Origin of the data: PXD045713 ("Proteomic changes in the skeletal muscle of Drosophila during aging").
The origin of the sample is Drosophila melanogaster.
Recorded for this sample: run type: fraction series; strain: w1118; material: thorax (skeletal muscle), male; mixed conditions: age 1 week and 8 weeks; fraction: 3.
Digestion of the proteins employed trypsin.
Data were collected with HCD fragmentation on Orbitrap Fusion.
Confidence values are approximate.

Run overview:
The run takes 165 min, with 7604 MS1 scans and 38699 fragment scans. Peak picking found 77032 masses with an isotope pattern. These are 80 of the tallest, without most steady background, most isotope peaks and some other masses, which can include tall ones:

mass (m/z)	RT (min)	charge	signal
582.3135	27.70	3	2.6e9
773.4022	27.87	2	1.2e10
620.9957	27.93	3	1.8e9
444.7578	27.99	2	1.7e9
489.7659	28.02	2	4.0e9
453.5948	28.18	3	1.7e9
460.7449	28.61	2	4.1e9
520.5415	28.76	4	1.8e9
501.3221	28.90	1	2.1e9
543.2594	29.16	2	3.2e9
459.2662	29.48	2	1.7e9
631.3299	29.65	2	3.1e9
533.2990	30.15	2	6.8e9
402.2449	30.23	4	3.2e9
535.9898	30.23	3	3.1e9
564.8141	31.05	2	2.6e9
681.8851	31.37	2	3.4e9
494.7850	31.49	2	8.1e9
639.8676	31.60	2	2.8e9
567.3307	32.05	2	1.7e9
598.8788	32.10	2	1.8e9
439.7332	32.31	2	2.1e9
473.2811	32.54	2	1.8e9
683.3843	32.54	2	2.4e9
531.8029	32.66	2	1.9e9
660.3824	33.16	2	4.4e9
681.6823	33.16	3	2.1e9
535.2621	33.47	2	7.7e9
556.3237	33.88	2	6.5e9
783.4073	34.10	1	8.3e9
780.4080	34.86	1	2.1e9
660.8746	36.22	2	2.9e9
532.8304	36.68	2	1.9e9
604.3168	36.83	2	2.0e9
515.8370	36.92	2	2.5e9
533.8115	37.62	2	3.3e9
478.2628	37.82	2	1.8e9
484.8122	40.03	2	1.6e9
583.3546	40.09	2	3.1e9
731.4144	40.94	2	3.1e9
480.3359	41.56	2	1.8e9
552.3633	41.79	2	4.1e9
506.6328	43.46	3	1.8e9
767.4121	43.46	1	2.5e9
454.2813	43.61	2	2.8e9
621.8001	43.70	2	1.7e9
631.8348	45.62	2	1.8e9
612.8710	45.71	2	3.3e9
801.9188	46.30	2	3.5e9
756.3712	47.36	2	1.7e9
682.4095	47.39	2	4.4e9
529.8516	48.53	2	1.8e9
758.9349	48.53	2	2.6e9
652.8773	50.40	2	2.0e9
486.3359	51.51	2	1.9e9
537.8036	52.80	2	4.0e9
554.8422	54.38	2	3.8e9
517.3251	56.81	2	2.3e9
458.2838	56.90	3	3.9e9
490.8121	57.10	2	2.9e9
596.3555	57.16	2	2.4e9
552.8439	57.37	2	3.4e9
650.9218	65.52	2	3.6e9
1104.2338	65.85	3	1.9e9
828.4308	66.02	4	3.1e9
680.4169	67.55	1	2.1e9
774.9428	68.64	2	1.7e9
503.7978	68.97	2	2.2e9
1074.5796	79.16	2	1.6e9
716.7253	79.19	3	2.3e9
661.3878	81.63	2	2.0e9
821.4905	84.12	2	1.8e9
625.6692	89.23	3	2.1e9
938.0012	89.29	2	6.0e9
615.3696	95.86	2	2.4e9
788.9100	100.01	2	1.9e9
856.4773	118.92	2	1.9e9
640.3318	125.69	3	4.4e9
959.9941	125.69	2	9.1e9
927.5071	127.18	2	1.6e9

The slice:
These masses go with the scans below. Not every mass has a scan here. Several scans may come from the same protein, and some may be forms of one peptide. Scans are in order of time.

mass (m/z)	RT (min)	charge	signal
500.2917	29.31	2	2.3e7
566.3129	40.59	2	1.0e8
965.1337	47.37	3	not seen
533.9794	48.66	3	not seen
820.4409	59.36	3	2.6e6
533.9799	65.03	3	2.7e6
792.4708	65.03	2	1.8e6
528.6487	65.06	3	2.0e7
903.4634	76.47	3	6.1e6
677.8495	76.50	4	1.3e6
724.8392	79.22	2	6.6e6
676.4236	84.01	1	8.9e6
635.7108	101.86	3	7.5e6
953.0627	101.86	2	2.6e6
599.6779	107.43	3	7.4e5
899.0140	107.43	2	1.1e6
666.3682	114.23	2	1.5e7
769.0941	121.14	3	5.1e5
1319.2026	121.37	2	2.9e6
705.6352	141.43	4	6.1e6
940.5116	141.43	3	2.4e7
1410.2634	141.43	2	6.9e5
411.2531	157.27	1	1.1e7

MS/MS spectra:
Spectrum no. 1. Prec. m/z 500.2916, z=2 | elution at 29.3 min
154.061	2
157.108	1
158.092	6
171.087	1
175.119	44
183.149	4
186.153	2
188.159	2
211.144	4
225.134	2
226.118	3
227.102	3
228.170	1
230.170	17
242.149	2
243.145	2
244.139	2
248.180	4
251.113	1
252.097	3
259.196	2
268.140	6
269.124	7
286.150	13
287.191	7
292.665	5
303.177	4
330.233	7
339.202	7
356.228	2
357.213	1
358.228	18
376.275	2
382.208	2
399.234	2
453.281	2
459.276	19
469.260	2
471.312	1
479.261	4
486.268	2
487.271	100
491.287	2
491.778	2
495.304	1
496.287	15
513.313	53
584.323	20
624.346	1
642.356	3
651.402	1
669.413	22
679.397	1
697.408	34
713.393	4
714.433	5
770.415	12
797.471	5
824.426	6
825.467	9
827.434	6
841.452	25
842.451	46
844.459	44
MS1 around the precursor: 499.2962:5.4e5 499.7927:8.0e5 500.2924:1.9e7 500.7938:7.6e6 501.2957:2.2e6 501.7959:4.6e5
Candidate peptides:
  (tmt)-GAEPLQR: 99%
Assignments:
m/z 487.271: b3
m/z 513.313: y4
m/z 175.119: y1
m/z 697.408: b5
m/z 669.413: a5
m/z 584.323: b4
m/z 459.276: a3
m/z 358.228: b2
m/z 230.170: tag ion
m/z 496.287: y4-NH3
m/z 286.150: y2-NH3
m/z 825.467: b6
m/z 339.202: int. PLQ
m/z 330.233: a2
m/z 287.191: b1
m/z 158.092: y1-NH3
m/z 797.471: a6
m/z 713.393: y6
m/z 183.149: int. PL-CO
m/z 303.177: y2
m/z 211.144: int. PL
m/z 642.356: y5
m/z 227.102: int. EP
m/z 399.234: y3-NH3
m/z 469.260: b3-H2O
m/z 491.287: precursor-H2O++
m/z 242.149: int. LQ
m/z 259.196: a1
m/z 491.778: precursor-NH3++
m/z 679.397: b5-H2O
m/z 157.108: y1-H2O
m/z 624.346: y5-H2O
m/z 495.304: y4-H2O

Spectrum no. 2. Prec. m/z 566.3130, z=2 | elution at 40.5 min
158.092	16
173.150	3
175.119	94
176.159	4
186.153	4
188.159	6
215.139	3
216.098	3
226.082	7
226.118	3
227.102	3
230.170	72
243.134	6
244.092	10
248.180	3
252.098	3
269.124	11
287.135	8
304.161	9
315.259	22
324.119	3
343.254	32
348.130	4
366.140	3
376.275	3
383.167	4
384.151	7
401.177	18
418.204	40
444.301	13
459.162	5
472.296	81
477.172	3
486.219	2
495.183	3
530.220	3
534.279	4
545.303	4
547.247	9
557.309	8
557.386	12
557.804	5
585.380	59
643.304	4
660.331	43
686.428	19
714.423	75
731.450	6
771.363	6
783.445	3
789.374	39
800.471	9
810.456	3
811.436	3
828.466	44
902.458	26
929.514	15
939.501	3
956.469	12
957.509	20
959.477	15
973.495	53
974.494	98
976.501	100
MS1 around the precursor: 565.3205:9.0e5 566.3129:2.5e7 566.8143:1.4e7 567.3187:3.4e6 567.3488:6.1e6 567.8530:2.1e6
Candidate peptides:
  (tmt)-LELENER: 99%
Assignments:
m/z 175.119: y1
m/z 472.296: b2
m/z 714.423: b4
m/z 230.170: tag ion
m/z 585.380: b3
m/z 828.466: b5
m/z 660.331: y5
m/z 418.204: y3
m/z 789.374: y6
m/z 343.254: b1
m/z 315.259: a1
m/z 957.509: b6
m/z 686.428: a4
m/z 401.177: y3-NH3
m/z 158.092: y1-NH3
m/z 929.514: a6
m/z 444.301: a2
m/z 557.386: a3
m/z 244.092: int. EN
m/z 304.161: y2
m/z 800.471: a5
m/z 547.247: y4
m/z 287.135: y2-NH3
m/z 557.309: precursor-H2O++
m/z 226.082: int. EN-H2O
m/z 243.134: int. EL
m/z 771.363: y6-H2O
m/z 557.804: precursor-NH3++
m/z 643.304: y5-NH3
m/z 215.139: int. EL-CO
m/z 216.098: int. EN-CO
m/z 530.220: y4-NH3
m/z 939.501: b6-H2O
m/z 810.456: b5-H2O
m/z 811.436: b5-NH3
m/z 486.219: int. ELEN

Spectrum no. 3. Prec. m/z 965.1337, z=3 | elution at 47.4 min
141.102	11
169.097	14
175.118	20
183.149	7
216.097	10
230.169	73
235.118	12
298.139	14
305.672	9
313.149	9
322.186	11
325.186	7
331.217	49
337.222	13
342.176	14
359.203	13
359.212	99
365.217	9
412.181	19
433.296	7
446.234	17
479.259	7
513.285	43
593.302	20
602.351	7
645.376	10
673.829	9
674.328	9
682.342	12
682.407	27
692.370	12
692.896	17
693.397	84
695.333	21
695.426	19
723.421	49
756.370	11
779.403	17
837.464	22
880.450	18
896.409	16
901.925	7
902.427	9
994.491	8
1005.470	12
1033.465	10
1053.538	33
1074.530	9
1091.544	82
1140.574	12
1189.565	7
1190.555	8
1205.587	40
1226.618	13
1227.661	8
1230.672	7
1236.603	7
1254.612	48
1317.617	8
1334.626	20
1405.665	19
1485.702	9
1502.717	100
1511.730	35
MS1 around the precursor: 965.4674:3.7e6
Candidate peptides:
  (tmt)-EPGPINTDSNHPAENPNTSVFSPSR: 99%
Assignments:
m/z 1502.717: y14
m/z 359.212: b1
m/z 1091.544: y10
m/z 230.169: tag ion
m/z 331.217: a1
m/z 723.421: b5
m/z 1254.612: b10
m/z 513.285: b3
m/z 1205.587: y11
m/z 1053.538: b8
m/z 837.464: b6
m/z 1334.626: y12
m/z 593.302: y5
m/z 175.118: y1
m/z 1405.665: y13
m/z 695.426: a5
m/z 412.181: int. PAEN
m/z 880.450: y8
m/z 779.403: y7
m/z 446.234: y4
m/z 169.097: int. PA
m/z 342.176: y3-NH3
m/z 298.139: int. PAE
m/z 1226.618: a10
m/z 359.203: y3
m/z 692.370: y6
m/z 235.118: int. HP
m/z 1140.574: b9
m/z 141.102: int. PA-CO
m/z 216.097: int. NT
m/z 313.149: int. PNT
m/z 1485.702: y14-NH3
m/z 902.427: b15++ M+1
m/z 365.217: int. PGPI
m/z 994.491: y9
m/z 479.259: int. PGPIN
m/z 1236.603: b10-H2O
m/z 325.186: int. PIN
m/z 901.925: b15++

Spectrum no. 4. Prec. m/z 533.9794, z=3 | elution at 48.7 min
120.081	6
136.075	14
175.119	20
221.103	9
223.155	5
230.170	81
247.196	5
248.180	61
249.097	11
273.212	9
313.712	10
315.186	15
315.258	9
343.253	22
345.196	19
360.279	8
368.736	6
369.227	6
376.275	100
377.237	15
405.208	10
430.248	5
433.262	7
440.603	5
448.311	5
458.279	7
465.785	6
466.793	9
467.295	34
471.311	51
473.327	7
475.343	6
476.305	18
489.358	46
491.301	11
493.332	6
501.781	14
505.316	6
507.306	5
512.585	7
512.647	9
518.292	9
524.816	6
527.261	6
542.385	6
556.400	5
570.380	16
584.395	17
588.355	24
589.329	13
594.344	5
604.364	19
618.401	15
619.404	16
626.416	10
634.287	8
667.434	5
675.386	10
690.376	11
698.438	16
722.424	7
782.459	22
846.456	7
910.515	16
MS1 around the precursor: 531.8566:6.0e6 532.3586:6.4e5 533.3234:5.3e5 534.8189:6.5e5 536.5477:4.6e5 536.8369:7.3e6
Candidate peptides:
  (tmt)-IQLM(ox)DQHIK(tmt): 99%
Assignments:
m/z 376.275: y1
m/z 230.170: tag ion
m/z 471.311: b2
m/z 489.358: y2
m/z 782.459: b5-CH4SO
m/z 343.253: b1
m/z 584.395: b3
m/z 910.515: b6-CH4SO
m/z 313.712: y3++
m/z 626.416: y3
m/z 512.647: precursor-CH4SO+++
m/z 315.258: a1
m/z 846.456: b5
m/z 369.227: y4-NH3++
m/z 556.400: a3
m/z 667.434: b4-CH4SO

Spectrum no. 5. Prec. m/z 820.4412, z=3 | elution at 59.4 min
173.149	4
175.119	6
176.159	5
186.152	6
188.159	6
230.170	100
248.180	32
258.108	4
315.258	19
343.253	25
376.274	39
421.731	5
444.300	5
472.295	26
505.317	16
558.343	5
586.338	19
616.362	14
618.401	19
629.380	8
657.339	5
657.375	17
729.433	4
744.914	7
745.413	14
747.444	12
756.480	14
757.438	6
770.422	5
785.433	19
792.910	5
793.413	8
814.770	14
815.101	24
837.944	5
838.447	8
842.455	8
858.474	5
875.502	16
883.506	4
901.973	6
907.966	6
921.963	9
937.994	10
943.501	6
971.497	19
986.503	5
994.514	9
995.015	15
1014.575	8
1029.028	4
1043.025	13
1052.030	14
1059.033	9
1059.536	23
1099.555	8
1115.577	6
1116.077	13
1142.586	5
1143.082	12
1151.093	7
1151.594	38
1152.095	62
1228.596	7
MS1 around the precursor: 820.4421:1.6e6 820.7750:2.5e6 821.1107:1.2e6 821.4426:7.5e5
Candidate peptides:
  (tmt)-LENAQGEQESLRQELEK(tmt): 99%
Assignments:
m/z 230.170: tag ion
m/z 376.274: y1
m/z 472.295: b2
m/z 343.253: b1
m/z 815.101: precursor-NH3+++ M+1
m/z 785.433: b5
m/z 971.497: b7
m/z 586.338: b3
m/z 618.401: y3
m/z 315.258: a1
m/z 657.375: b4
m/z 505.317: y2
m/z 875.502: y5
m/z 995.015: y15++ M+1
m/z 616.362: y8++
m/z 814.770: precursor-NH3+++
m/z 747.444: y4
m/z 994.514: y15++
m/z 1059.033: y16++
m/z 838.447: y12++ M+1
m/z 842.455: b6
m/z 793.413: b12++ M+1
m/z 629.380: a4
m/z 1099.555: b8
m/z 1014.575: y6-NH3
m/z 744.914: y10++
m/z 1228.596: b9
m/z 943.501: a7
m/z 901.973: y13++
m/z 757.438: a5
m/z 444.300: a2
m/z 792.910: b12++
m/z 837.944: y12++
m/z 858.474: y5-NH3
m/z 558.343: a3
m/z 258.108: int. EQ
m/z 729.433: y4-H2O

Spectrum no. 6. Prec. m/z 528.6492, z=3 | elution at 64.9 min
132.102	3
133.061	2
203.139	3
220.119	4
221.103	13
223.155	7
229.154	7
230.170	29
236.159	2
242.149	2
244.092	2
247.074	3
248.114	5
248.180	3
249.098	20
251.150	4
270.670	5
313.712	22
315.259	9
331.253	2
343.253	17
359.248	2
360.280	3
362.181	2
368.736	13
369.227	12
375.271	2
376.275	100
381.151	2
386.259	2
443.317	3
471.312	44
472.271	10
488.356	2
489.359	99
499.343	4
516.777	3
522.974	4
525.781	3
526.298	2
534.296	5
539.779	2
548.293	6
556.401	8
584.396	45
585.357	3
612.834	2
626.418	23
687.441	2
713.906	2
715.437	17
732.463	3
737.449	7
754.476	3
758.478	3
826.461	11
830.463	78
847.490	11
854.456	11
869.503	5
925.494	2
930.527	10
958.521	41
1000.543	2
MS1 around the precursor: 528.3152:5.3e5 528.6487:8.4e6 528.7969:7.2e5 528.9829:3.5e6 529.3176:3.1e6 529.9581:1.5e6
Compared with scan 4, the neutral mass is about 15.99 Da lighter. The peaks in common include that scan's b1, b2, b3, y1, y2, y3 and y3++. Shifted by that mass: that scan's b5 to 830.463.
Candidate peptides:
  (tmt)-IQLMDQHIK(tmt): 99%
Assignments:
m/z 376.275: y1
m/z 489.359: y2
m/z 830.463: b5
m/z 584.396: b3
m/z 471.312: b2
m/z 958.521: b6
m/z 230.170: tag ion
m/z 626.418: y3
m/z 313.712: y3++
m/z 343.253: b1
m/z 715.437: b4
m/z 369.227: y4-NH3++
m/z 930.527: a6
m/z 315.259: a1
m/z 556.401: a3
m/z 737.449: y4-NH3
m/z 223.155: int. HI-CO
m/z 548.293: b7++
m/z 869.503: y5
m/z 251.150: int. HI
m/z 522.974: precursor-NH3+++
m/z 247.074: int. MD
m/z 754.476: y4
m/z 443.317: a2
m/z 687.441: a4
m/z 1000.543: y6
m/z 539.779: b7-NH3++
m/z 381.151: int. DQH
m/z 359.248: y1-NH3
m/z 612.834: y8-NH3++
m/z 242.149: int. QL
m/z 244.092: int. DQ

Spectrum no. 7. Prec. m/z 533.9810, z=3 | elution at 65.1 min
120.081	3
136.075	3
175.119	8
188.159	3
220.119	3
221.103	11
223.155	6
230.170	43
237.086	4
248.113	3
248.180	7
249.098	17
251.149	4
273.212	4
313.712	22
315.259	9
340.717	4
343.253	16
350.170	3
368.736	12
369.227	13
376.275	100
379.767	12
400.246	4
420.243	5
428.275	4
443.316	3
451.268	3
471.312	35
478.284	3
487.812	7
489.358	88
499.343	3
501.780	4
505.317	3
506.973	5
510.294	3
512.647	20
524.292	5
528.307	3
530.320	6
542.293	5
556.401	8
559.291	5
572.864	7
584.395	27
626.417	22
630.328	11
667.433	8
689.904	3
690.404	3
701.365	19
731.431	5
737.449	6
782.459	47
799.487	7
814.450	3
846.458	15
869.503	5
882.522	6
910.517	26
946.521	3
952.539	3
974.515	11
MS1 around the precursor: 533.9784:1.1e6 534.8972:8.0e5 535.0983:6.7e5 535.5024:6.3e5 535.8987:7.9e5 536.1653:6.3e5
Same precursor as scan 4, but 16 min later. The peaks in common include that scan's b1, b2, b3, b5, y1, y2, y3 and y3++.
Candidate peptides:
  (tmt)-IQLM(ox)DQHIK(tmt): 99%
Assignments:
m/z 376.275: y1
m/z 489.358: y2
m/z 782.459: b5-CH4SO
m/z 230.170: tag ion
m/z 471.312: b2
m/z 584.395: b3
m/z 910.517: b6-CH4SO
m/z 626.417: y3
m/z 313.712: y3++
m/z 512.647: precursor-CH4SO+++
m/z 343.253: b1
m/z 846.458: b5
m/z 369.227: y4-NH3++
m/z 974.515: b6
m/z 315.259: a1
m/z 556.401: a3
m/z 667.433: b4-CH4SO
m/z 223.155: int. HI-CO
m/z 737.449: y4-NH3
m/z 731.431: b4
m/z 869.503: y5
m/z 251.149: int. HI
m/z 443.316: a2
m/z 946.521: a6
m/z 952.539: y6-CH4SO
m/z 528.307: precursor-NH3+++

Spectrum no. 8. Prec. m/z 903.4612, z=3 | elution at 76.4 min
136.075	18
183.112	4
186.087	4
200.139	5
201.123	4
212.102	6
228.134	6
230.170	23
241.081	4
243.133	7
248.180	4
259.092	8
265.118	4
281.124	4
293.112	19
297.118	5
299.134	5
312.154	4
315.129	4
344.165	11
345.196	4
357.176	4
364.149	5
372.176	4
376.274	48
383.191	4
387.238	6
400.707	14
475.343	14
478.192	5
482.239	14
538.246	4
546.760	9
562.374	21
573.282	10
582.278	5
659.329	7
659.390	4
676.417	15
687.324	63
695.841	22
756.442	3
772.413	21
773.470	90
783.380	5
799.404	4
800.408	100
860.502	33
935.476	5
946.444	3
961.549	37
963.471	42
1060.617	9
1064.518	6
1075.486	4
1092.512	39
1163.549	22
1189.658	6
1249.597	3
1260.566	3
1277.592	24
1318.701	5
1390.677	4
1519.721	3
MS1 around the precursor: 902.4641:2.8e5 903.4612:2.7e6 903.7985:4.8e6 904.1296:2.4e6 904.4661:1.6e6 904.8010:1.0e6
Candidate peptides:
  (tmt)-DNNNIYEANLEEVTSPNSVK(tmt): 99%
Assignments:
m/z 800.408: b5
m/z 773.470: y5
m/z 687.324: b4
m/z 376.274: y1
m/z 963.471: b6
m/z 1092.512: b7
m/z 961.549: y7
m/z 860.502: y6
m/z 1277.592: b9
m/z 230.170: tag ion
m/z 1163.549: b8
m/z 772.413: a5
m/z 562.374: y3
m/z 293.112: int. YE
m/z 136.075: imm(Y)
m/z 676.417: y4
m/z 475.343: y2
m/z 573.282: b3
m/z 1060.617: y8
m/z 259.092: int. EE
m/z 659.329: a4
m/z 243.133: int. LE
m/z 1189.658: y9
m/z 1064.518: a7
m/z 212.102: int. PN
m/z 228.134: int. NI
m/z 387.238: y5++
m/z 299.134: int. SPN
m/z 364.149: int. YEA
m/z 935.476: a6
m/z 200.139: int. NI-CO
m/z 297.118: int. EAN-H2O
m/z 478.192: int. YEAN
m/z 783.380: b5-NH3
m/z 1318.701: y10
m/z 186.087: int. AN
m/z 265.118: int. YE-CO
m/z 1390.677: b10
m/z 183.112: int. VT-H2O
m/z 201.123: int. VT
m/z 659.390: y4-NH3
m/z 357.176: int. NLE
m/z 1075.486: b7-NH3
m/z 281.124: int. SPN-H2O
m/z 372.176: int. LEE
m/z 315.129: int. EAN
m/z 241.081: int. EE-H2O
m/z 345.196: b1
m/z 756.442: y5-NH3
m/z 946.444: b6-NH3
m/z 1260.566: b9-NH3
m/z 1249.597: a9
m/z 1519.721: b11

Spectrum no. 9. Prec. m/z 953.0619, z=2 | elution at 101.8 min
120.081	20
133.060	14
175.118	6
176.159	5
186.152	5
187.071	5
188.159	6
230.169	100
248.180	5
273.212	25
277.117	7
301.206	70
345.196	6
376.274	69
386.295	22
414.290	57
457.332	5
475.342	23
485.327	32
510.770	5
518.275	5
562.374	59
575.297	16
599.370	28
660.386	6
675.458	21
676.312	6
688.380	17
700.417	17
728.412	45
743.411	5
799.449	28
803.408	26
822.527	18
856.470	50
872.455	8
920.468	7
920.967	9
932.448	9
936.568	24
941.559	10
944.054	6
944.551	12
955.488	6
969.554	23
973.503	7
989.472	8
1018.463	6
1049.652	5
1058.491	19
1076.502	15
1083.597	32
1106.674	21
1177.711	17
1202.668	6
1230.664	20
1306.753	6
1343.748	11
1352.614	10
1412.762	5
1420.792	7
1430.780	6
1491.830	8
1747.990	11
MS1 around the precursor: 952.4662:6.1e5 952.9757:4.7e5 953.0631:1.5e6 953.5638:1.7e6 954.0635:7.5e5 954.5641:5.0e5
Candidate peptides:
  (tmt)-AIANEAGINFISVK(tmt): 99%
Assignments:
m/z 230.169: tag ion
m/z 301.206: b1
m/z 376.274: y1
m/z 562.374: y3
m/z 414.290: b2
m/z 856.470: b7
m/z 728.412: b5
m/z 485.327: b3
m/z 1083.597: b9
m/z 599.370: b4
m/z 799.449: b6
m/z 273.212: a1
m/z 936.568: y6
m/z 969.554: b8
m/z 475.342: y2
m/z 386.295: a2
m/z 1106.674: y8
m/z 675.458: y4
m/z 1230.664: b10
m/z 120.081: imm(F)
m/z 822.527: y5
m/z 700.417: a5
m/z 1177.711: y9
m/z 944.551: precursor-NH3++
m/z 1343.748: b11
m/z 941.559: a8
m/z 1491.830: y12
m/z 1420.792: y11
m/z 1430.780: b12
m/z 1202.668: a10
m/z 1306.753: y10
m/z 944.054: precursor-H2O++
m/z 1412.762: b12-H2O
m/z 457.332: a3
m/z 1049.652: y7

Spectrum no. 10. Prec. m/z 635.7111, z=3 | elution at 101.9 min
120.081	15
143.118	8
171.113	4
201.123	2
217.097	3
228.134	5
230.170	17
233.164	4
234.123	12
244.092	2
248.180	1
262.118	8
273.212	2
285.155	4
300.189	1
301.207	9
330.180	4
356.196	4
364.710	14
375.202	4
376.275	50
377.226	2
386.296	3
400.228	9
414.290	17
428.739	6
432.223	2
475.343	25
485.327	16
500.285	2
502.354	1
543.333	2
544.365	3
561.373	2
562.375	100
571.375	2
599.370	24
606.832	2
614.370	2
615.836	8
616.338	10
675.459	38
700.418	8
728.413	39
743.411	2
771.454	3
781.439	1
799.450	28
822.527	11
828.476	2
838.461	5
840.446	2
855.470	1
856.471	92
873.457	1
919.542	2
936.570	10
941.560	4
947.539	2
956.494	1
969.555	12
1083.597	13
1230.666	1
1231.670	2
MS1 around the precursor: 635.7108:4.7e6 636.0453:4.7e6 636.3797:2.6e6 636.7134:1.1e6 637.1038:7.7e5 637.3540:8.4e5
Same neutral mass as scan 9, in a different charge state and at about the same time. Shared peaks include that scan's b9, b10, y1, y2, y3, y4, y5 and y6.
Candidate peptides:
  (tmt)-AIANEAGINFISVK(tmt): 99%
Assignments:
m/z 562.375: y3
m/z 856.471: b7
m/z 376.275: y1
m/z 728.413: b5
m/z 675.459: y4
m/z 799.450: b6
m/z 475.343: y2
m/z 599.370: b4
m/z 414.290: b2
m/z 230.170: tag ion
m/z 485.327: b3
m/z 120.081: imm(F)
m/z 1083.597: b9
m/z 234.123: int. NF-CO
m/z 969.555: b8
m/z 822.527: y5
m/z 936.570: y6
m/z 301.207: b1
m/z 700.418: a5
m/z 143.118: int. GI-CO
m/z 262.118: int. NF
m/z 228.134: int. IN
m/z 838.461: b7-H2O
m/z 941.560: a8
m/z 285.155: int. GIN
m/z 375.202: int. INF
m/z 171.113: int. GI
m/z 386.296: a2
m/z 771.454: a6
m/z 544.365: y3-H2O
m/z 432.223: int. GINF
m/z 273.212: a1
m/z 1231.670: b10 M+1
m/z 571.375: a4
m/z 244.092: int. NE
m/z 919.542: y6-NH3
m/z 828.476: a7
m/z 201.123: int. IS
m/z 1230.666: b10
m/z 300.189: int. ISV
m/z 781.439: b6-H2O

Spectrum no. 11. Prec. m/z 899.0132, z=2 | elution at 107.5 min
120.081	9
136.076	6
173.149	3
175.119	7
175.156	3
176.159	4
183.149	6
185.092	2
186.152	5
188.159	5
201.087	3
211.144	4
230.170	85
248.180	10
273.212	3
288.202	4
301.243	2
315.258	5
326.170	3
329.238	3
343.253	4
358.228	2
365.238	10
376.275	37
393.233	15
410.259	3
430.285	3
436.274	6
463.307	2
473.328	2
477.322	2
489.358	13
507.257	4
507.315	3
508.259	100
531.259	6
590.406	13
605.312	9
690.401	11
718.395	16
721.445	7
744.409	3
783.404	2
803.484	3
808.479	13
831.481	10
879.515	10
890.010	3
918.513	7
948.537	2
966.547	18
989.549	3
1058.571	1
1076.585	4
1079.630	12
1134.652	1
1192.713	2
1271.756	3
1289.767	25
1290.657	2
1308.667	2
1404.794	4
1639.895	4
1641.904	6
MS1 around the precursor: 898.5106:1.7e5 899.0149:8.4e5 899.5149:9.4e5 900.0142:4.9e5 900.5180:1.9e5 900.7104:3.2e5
Candidate peptides:
  (tmt)-YDPILSASMTLK(tmt): 99%
Assignments:
m/z 508.259: b2
m/z 230.170: tag ion
m/z 376.275: y1
m/z 1289.767: y10
m/z 966.547: y7
m/z 718.395: b4
m/z 393.233: b1
m/z 489.358: y2
m/z 590.406: y3
m/z 808.479: y5
m/z 1079.630: y8
m/z 690.401: a4
m/z 831.481: b5
m/z 365.238: a1
m/z 879.515: y6
m/z 605.312: b3
m/z 918.513: b6
m/z 721.445: y4
m/z 183.149: int. PI-CO
m/z 136.076: imm(Y)
m/z 1076.585: b8
m/z 211.144: int. PI
m/z 1404.794: y11
m/z 803.484: a5
m/z 326.170: int. DPI
m/z 890.010: precursor-H2O++
m/z 989.549: b7
m/z 1271.756: y10-H2O
m/z 1290.657: b10-H2O
m/z 1192.713: y9
m/z 1308.667: b10
m/z 948.537: y7-H2O
m/z 1058.571: b8-H2O

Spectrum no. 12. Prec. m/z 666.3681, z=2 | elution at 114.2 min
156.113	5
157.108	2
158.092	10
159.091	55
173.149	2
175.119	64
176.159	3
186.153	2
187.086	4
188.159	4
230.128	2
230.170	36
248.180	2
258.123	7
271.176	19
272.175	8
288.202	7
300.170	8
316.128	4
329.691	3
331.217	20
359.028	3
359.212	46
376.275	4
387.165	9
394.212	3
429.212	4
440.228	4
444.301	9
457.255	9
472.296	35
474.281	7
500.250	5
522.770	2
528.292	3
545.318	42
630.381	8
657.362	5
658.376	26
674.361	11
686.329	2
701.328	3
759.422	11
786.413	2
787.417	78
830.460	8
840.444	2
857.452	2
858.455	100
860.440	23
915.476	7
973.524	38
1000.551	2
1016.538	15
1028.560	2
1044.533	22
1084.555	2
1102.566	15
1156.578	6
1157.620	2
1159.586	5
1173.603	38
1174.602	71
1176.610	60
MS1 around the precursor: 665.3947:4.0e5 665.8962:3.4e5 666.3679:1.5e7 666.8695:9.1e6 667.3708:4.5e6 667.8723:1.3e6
Candidate peptides:
  (tmt)-ELWEAWLR: 99%
Assignments:
m/z 858.455: b5
m/z 787.417: b4
m/z 175.119: y1
m/z 159.091: imm(W)
m/z 359.212: b1
m/z 545.318: y4
m/z 973.524: y7
m/z 230.170: tag ion
m/z 472.296: b2
m/z 658.376: b3
m/z 860.440: y6
m/z 1044.533: b6
m/z 331.217: a1
m/z 271.176: y2-NH3
m/z 1016.538: a6
m/z 759.422: a4
m/z 674.361: y5
m/z 158.092: y1-NH3
m/z 387.165: int. WEA
m/z 457.255: y3-NH3
m/z 444.301: a2
m/z 830.460: a5
m/z 630.381: a3
m/z 300.170: int. LW
m/z 272.175: int. LW-CO
m/z 258.123: int. AW
m/z 288.202: y2
m/z 474.281: y3
m/z 500.250: int. LWEA
m/z 657.362: precursor-H2O++
m/z 429.212: int. LWE
m/z 316.128: int. WE
m/z 528.292: y4-NH3
m/z 1157.620: b7
m/z 840.444: b5-H2O
m/z 157.108: y1-H2O
m/z 230.128: int. AW-CO

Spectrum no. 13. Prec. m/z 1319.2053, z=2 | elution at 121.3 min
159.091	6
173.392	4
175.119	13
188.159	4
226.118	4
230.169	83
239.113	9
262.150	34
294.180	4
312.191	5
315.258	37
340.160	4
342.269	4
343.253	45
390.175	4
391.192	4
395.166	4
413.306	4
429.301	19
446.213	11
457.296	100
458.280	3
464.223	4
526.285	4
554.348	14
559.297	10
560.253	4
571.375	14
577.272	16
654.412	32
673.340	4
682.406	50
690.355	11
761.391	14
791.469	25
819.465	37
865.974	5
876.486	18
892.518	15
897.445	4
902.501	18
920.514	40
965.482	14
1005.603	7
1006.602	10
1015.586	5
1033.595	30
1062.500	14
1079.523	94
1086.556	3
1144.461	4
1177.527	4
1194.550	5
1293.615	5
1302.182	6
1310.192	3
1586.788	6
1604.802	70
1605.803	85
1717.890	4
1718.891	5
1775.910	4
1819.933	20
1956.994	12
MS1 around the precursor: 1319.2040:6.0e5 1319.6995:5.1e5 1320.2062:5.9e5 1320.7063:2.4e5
Candidate peptides:
  (tmt)-INPQHTIPTLVDNGFALWESR: 50%
  (tmt)-LNPQHTIPTLVDNGFAIWESR: 50%
Assignments (best match):
m/z 457.296: b2
m/z 1079.523: y9
m/z 1605.803: y14 M+1
m/z 230.169: tag ion
m/z 1604.802: y14
m/z 682.406: b4
m/z 343.253: b1
m/z 920.514: b6
m/z 819.465: b5
m/z 315.258: a1
m/z 262.150: y2
m/z 654.412: a4
m/z 1033.595: b7
m/z 791.469: a5
m/z 429.301: a2
m/z 902.501: b6-H2O
m/z 577.272: y4
m/z 892.518: a6
m/z 965.482: y8
m/z 554.348: b3
m/z 761.391: y6
m/z 1062.500: y9-NH3
m/z 175.119: y1
m/z 690.355: y5
m/z 239.113: int. HT
m/z 1005.603: a7
m/z 159.091: imm(W)
m/z 1586.788: y14-H2O
m/z 1293.615: y11
m/z 312.191: int. TIP
m/z 1015.586: b7-H2O
m/z 1718.891: y15 M+1
m/z 1194.550: y10
m/z 391.192: y3
m/z 340.160: int. NPQ
m/z 526.285: int. PTLVD
m/z 464.223: int. PQHT
m/z 390.175: int. NGFA
m/z 294.180: int. TIP-H2O
m/z 1177.527: y10-NH3
m/z 226.118: int. PQ
m/z 1717.890: y15
m/z 1310.192: precursor-H2O++

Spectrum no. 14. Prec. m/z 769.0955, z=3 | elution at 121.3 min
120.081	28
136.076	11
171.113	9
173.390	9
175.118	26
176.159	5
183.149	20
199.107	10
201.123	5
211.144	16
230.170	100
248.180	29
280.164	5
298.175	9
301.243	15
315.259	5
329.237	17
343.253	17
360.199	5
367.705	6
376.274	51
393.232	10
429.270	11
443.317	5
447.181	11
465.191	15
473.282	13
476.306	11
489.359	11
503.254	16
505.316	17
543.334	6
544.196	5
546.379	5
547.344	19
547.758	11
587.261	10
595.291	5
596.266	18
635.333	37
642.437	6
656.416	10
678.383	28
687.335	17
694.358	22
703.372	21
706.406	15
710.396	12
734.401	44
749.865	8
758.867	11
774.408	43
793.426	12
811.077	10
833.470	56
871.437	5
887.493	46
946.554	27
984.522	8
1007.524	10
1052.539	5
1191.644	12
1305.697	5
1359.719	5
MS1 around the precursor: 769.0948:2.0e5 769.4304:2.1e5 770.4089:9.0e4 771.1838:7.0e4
Candidate peptides:
  (tmt)-YQNVVISTGNIIATELGQR: 99%
Assignments:
m/z 230.170: tag ion
m/z 833.470: b5
m/z 887.493: y8
m/z 734.401: b4
m/z 774.408: y7
m/z 635.333: b3
m/z 946.554: b6
m/z 175.118: y1
m/z 703.372: y6
m/z 706.406: a4
m/z 473.282: y4
m/z 1191.644: b9
m/z 136.076: imm(Y)
m/z 393.232: b1
m/z 1305.697: b10
m/z 1359.719: y13
m/z 360.199: y3

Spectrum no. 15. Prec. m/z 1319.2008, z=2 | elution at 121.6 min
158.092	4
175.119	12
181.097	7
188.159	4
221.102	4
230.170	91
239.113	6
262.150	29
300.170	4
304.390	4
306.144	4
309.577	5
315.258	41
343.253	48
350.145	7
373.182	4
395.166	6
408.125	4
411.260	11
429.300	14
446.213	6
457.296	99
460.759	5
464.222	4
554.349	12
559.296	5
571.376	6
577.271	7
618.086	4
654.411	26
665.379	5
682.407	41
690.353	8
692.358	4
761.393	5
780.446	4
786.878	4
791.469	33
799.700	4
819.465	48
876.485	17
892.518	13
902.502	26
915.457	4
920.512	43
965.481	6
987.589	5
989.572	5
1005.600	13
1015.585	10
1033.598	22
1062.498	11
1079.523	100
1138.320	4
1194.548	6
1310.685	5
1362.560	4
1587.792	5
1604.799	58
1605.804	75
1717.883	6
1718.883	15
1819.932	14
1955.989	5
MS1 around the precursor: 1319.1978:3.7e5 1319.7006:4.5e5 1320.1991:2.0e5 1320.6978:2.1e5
Candidate peptides:
  (tmt)-INPQHTIPTLVDNGFALWESR: 50%
  (tmt)-LNPQHTIPTLVDNGFAIWESR: 50%
Assignments (best match):
m/z 1079.523: y9
m/z 457.296: b2
m/z 230.170: tag ion
m/z 1605.804: y14 M+1
m/z 1604.799: y14
m/z 343.253: b1
m/z 819.465: b5
m/z 920.512: b6
m/z 315.258: a1
m/z 682.407: b4
m/z 791.469: a5
m/z 262.150: y2
m/z 654.411: a4
m/z 902.502: b6-H2O
m/z 1033.598: b7
m/z 429.300: a2
m/z 1005.600: a7
m/z 892.518: a6
m/z 554.349: b3
m/z 175.119: y1
m/z 411.260: int. PTLV
m/z 1062.498: y9-NH3
m/z 1015.585: b7-H2O
m/z 690.353: y5
m/z 577.271: y4
m/z 1717.883: y15
m/z 965.481: y8
m/z 1194.548: y10
m/z 239.113: int. HT
m/z 1310.685: precursor-NH3++
m/z 761.393: y6
m/z 665.379: b4-NH3
m/z 1955.989: y17
m/z 464.222: int. PQHT
m/z 221.102: int. HT-H2O
m/z 158.092: y1-NH3
m/z 300.170: int. LW
m/z 373.182: y3-H2O

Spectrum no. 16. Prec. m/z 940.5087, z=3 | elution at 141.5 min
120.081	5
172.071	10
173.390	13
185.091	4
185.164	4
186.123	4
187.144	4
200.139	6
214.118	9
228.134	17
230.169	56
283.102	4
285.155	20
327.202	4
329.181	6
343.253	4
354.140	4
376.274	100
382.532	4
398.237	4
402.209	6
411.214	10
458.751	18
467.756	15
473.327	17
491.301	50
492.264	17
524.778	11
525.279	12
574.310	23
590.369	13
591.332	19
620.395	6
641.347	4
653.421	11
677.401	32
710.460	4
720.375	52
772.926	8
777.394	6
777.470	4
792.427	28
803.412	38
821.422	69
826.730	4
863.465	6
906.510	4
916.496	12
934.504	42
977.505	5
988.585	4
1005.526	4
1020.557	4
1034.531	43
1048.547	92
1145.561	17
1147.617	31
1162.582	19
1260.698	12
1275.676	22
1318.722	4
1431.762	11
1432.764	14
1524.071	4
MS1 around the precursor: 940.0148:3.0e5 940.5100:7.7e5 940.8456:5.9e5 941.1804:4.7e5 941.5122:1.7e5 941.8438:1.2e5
Candidate peptides:
  (tmt)-FDVETINVLGNIIQGNADSVDK(tmt): 99%
Assignments:
m/z 376.274: y1
m/z 1048.547: b7
m/z 821.422: b5
m/z 230.169: tag ion
m/z 720.375: b4
m/z 491.301: y2
m/z 1034.531: y8
m/z 934.504: b6
m/z 803.412: b5-H2O
m/z 677.401: y4
m/z 1147.617: b8
m/z 792.427: y5
m/z 1275.676: y10
m/z 285.155: int. LGN
m/z 591.332: b3
m/z 1162.582: y9
m/z 1145.561: y9-NH3
m/z 228.134: int. IN
m/z 492.264: b2
m/z 1432.764: b11 M+1
m/z 590.369: y3
m/z 1260.698: b9
m/z 916.496: b6-H2O
m/z 1431.762: b11
m/z 172.071: int. GN
m/z 214.118: int. NV
m/z 329.181: int. TIN
m/z 200.139: int. IN-CO
m/z 863.465: y6
m/z 120.081: imm(F)
m/z 977.505: y7
m/z 186.123: int. NV-CO
m/z 327.202: int. INV
m/z 398.237: int. LGNI
m/z 906.510: a6
m/z 1020.557: a7

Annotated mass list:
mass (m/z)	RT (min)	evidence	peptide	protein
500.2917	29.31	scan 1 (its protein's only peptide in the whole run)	(tmt)-GAEPLQR	GH07831p (Q95SQ7) (rests on one peptide)
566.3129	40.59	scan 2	(tmt)-LELENER	brp
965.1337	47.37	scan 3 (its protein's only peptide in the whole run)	(tmt)-EPGPINTDSNHPAENPNTSVFSPSR	FI20725p1 (I7CDY4) (rests on one peptide)
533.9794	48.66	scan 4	(tmt)-IQLM(ox)DQHIK(tmt)	brp
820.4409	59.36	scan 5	(tmt)-LENAQGEQESLRQELEK(tmt)	brp
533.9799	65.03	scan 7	(tmt)-IQLM(ox)DQHIK(tmt)	brp
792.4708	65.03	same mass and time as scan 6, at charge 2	(tmt)-IQLMDQHIK(tmt)	brp
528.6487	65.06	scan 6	(tmt)-IQLMDQHIK(tmt)	brp
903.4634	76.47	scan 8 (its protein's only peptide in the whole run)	(tmt)-DNNNIYEANLEEVTSPNSVK(tmt)	Oligopeptide transporter 1 (X2JCG8) (rests on one peptide)
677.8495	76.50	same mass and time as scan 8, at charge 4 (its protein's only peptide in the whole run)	(tmt)-DNNNIYEANLEEVTSPNSVK(tmt)	Oligopeptide transporter 1 (X2JCG8) (rests on one peptide)
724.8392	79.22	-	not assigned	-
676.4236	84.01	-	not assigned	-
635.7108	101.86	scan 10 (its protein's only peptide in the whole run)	(tmt)-AIANEAGINFISVK(tmt)	smid (rests on one peptide)
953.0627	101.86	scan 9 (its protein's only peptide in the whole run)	(tmt)-AIANEAGINFISVK(tmt)	smid (rests on one peptide)
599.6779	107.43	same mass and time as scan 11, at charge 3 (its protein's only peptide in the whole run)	(tmt)-YDPILSASMTLK(tmt)	Cyp4e1 (rests on one peptide)
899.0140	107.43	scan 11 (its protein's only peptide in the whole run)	(tmt)-YDPILSASMTLK(tmt)	Cyp4e1 (rests on one peptide)
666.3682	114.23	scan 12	(tmt)-ELWEAWLR	Stim
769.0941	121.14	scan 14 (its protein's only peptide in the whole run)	(tmt)-YQNVVISTGNIIATELGQR	Gclm (rests on one peptide)
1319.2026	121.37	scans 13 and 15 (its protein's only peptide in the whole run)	(tmt)-INPQHTIPTLVDNGFALWESR (I or L uncertain)	GstD1 (or a close relative) (rests on one peptide)
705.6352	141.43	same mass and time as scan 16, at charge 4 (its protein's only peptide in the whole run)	(tmt)-FDVETINVLGNIIQGNADSVDK(tmt)	Lsp2 (rests on one peptide)
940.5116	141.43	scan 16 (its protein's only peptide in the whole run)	(tmt)-FDVETINVLGNIIQGNADSVDK(tmt)	Lsp2 (rests on one peptide)
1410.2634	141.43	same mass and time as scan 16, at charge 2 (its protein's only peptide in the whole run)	(tmt)-FDVETINVLGNIIQGNADSVDK(tmt)	Lsp2 (rests on one peptide)
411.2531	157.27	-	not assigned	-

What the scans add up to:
- Scans 2, 4, 5, 6 and 7: 3 peptides of Bruchpilot, isoform N (brp, A0ACD4DAP6). These scans cover residues 1042-1048, 1145-1161 and 1933-1941 of its 2243 residues.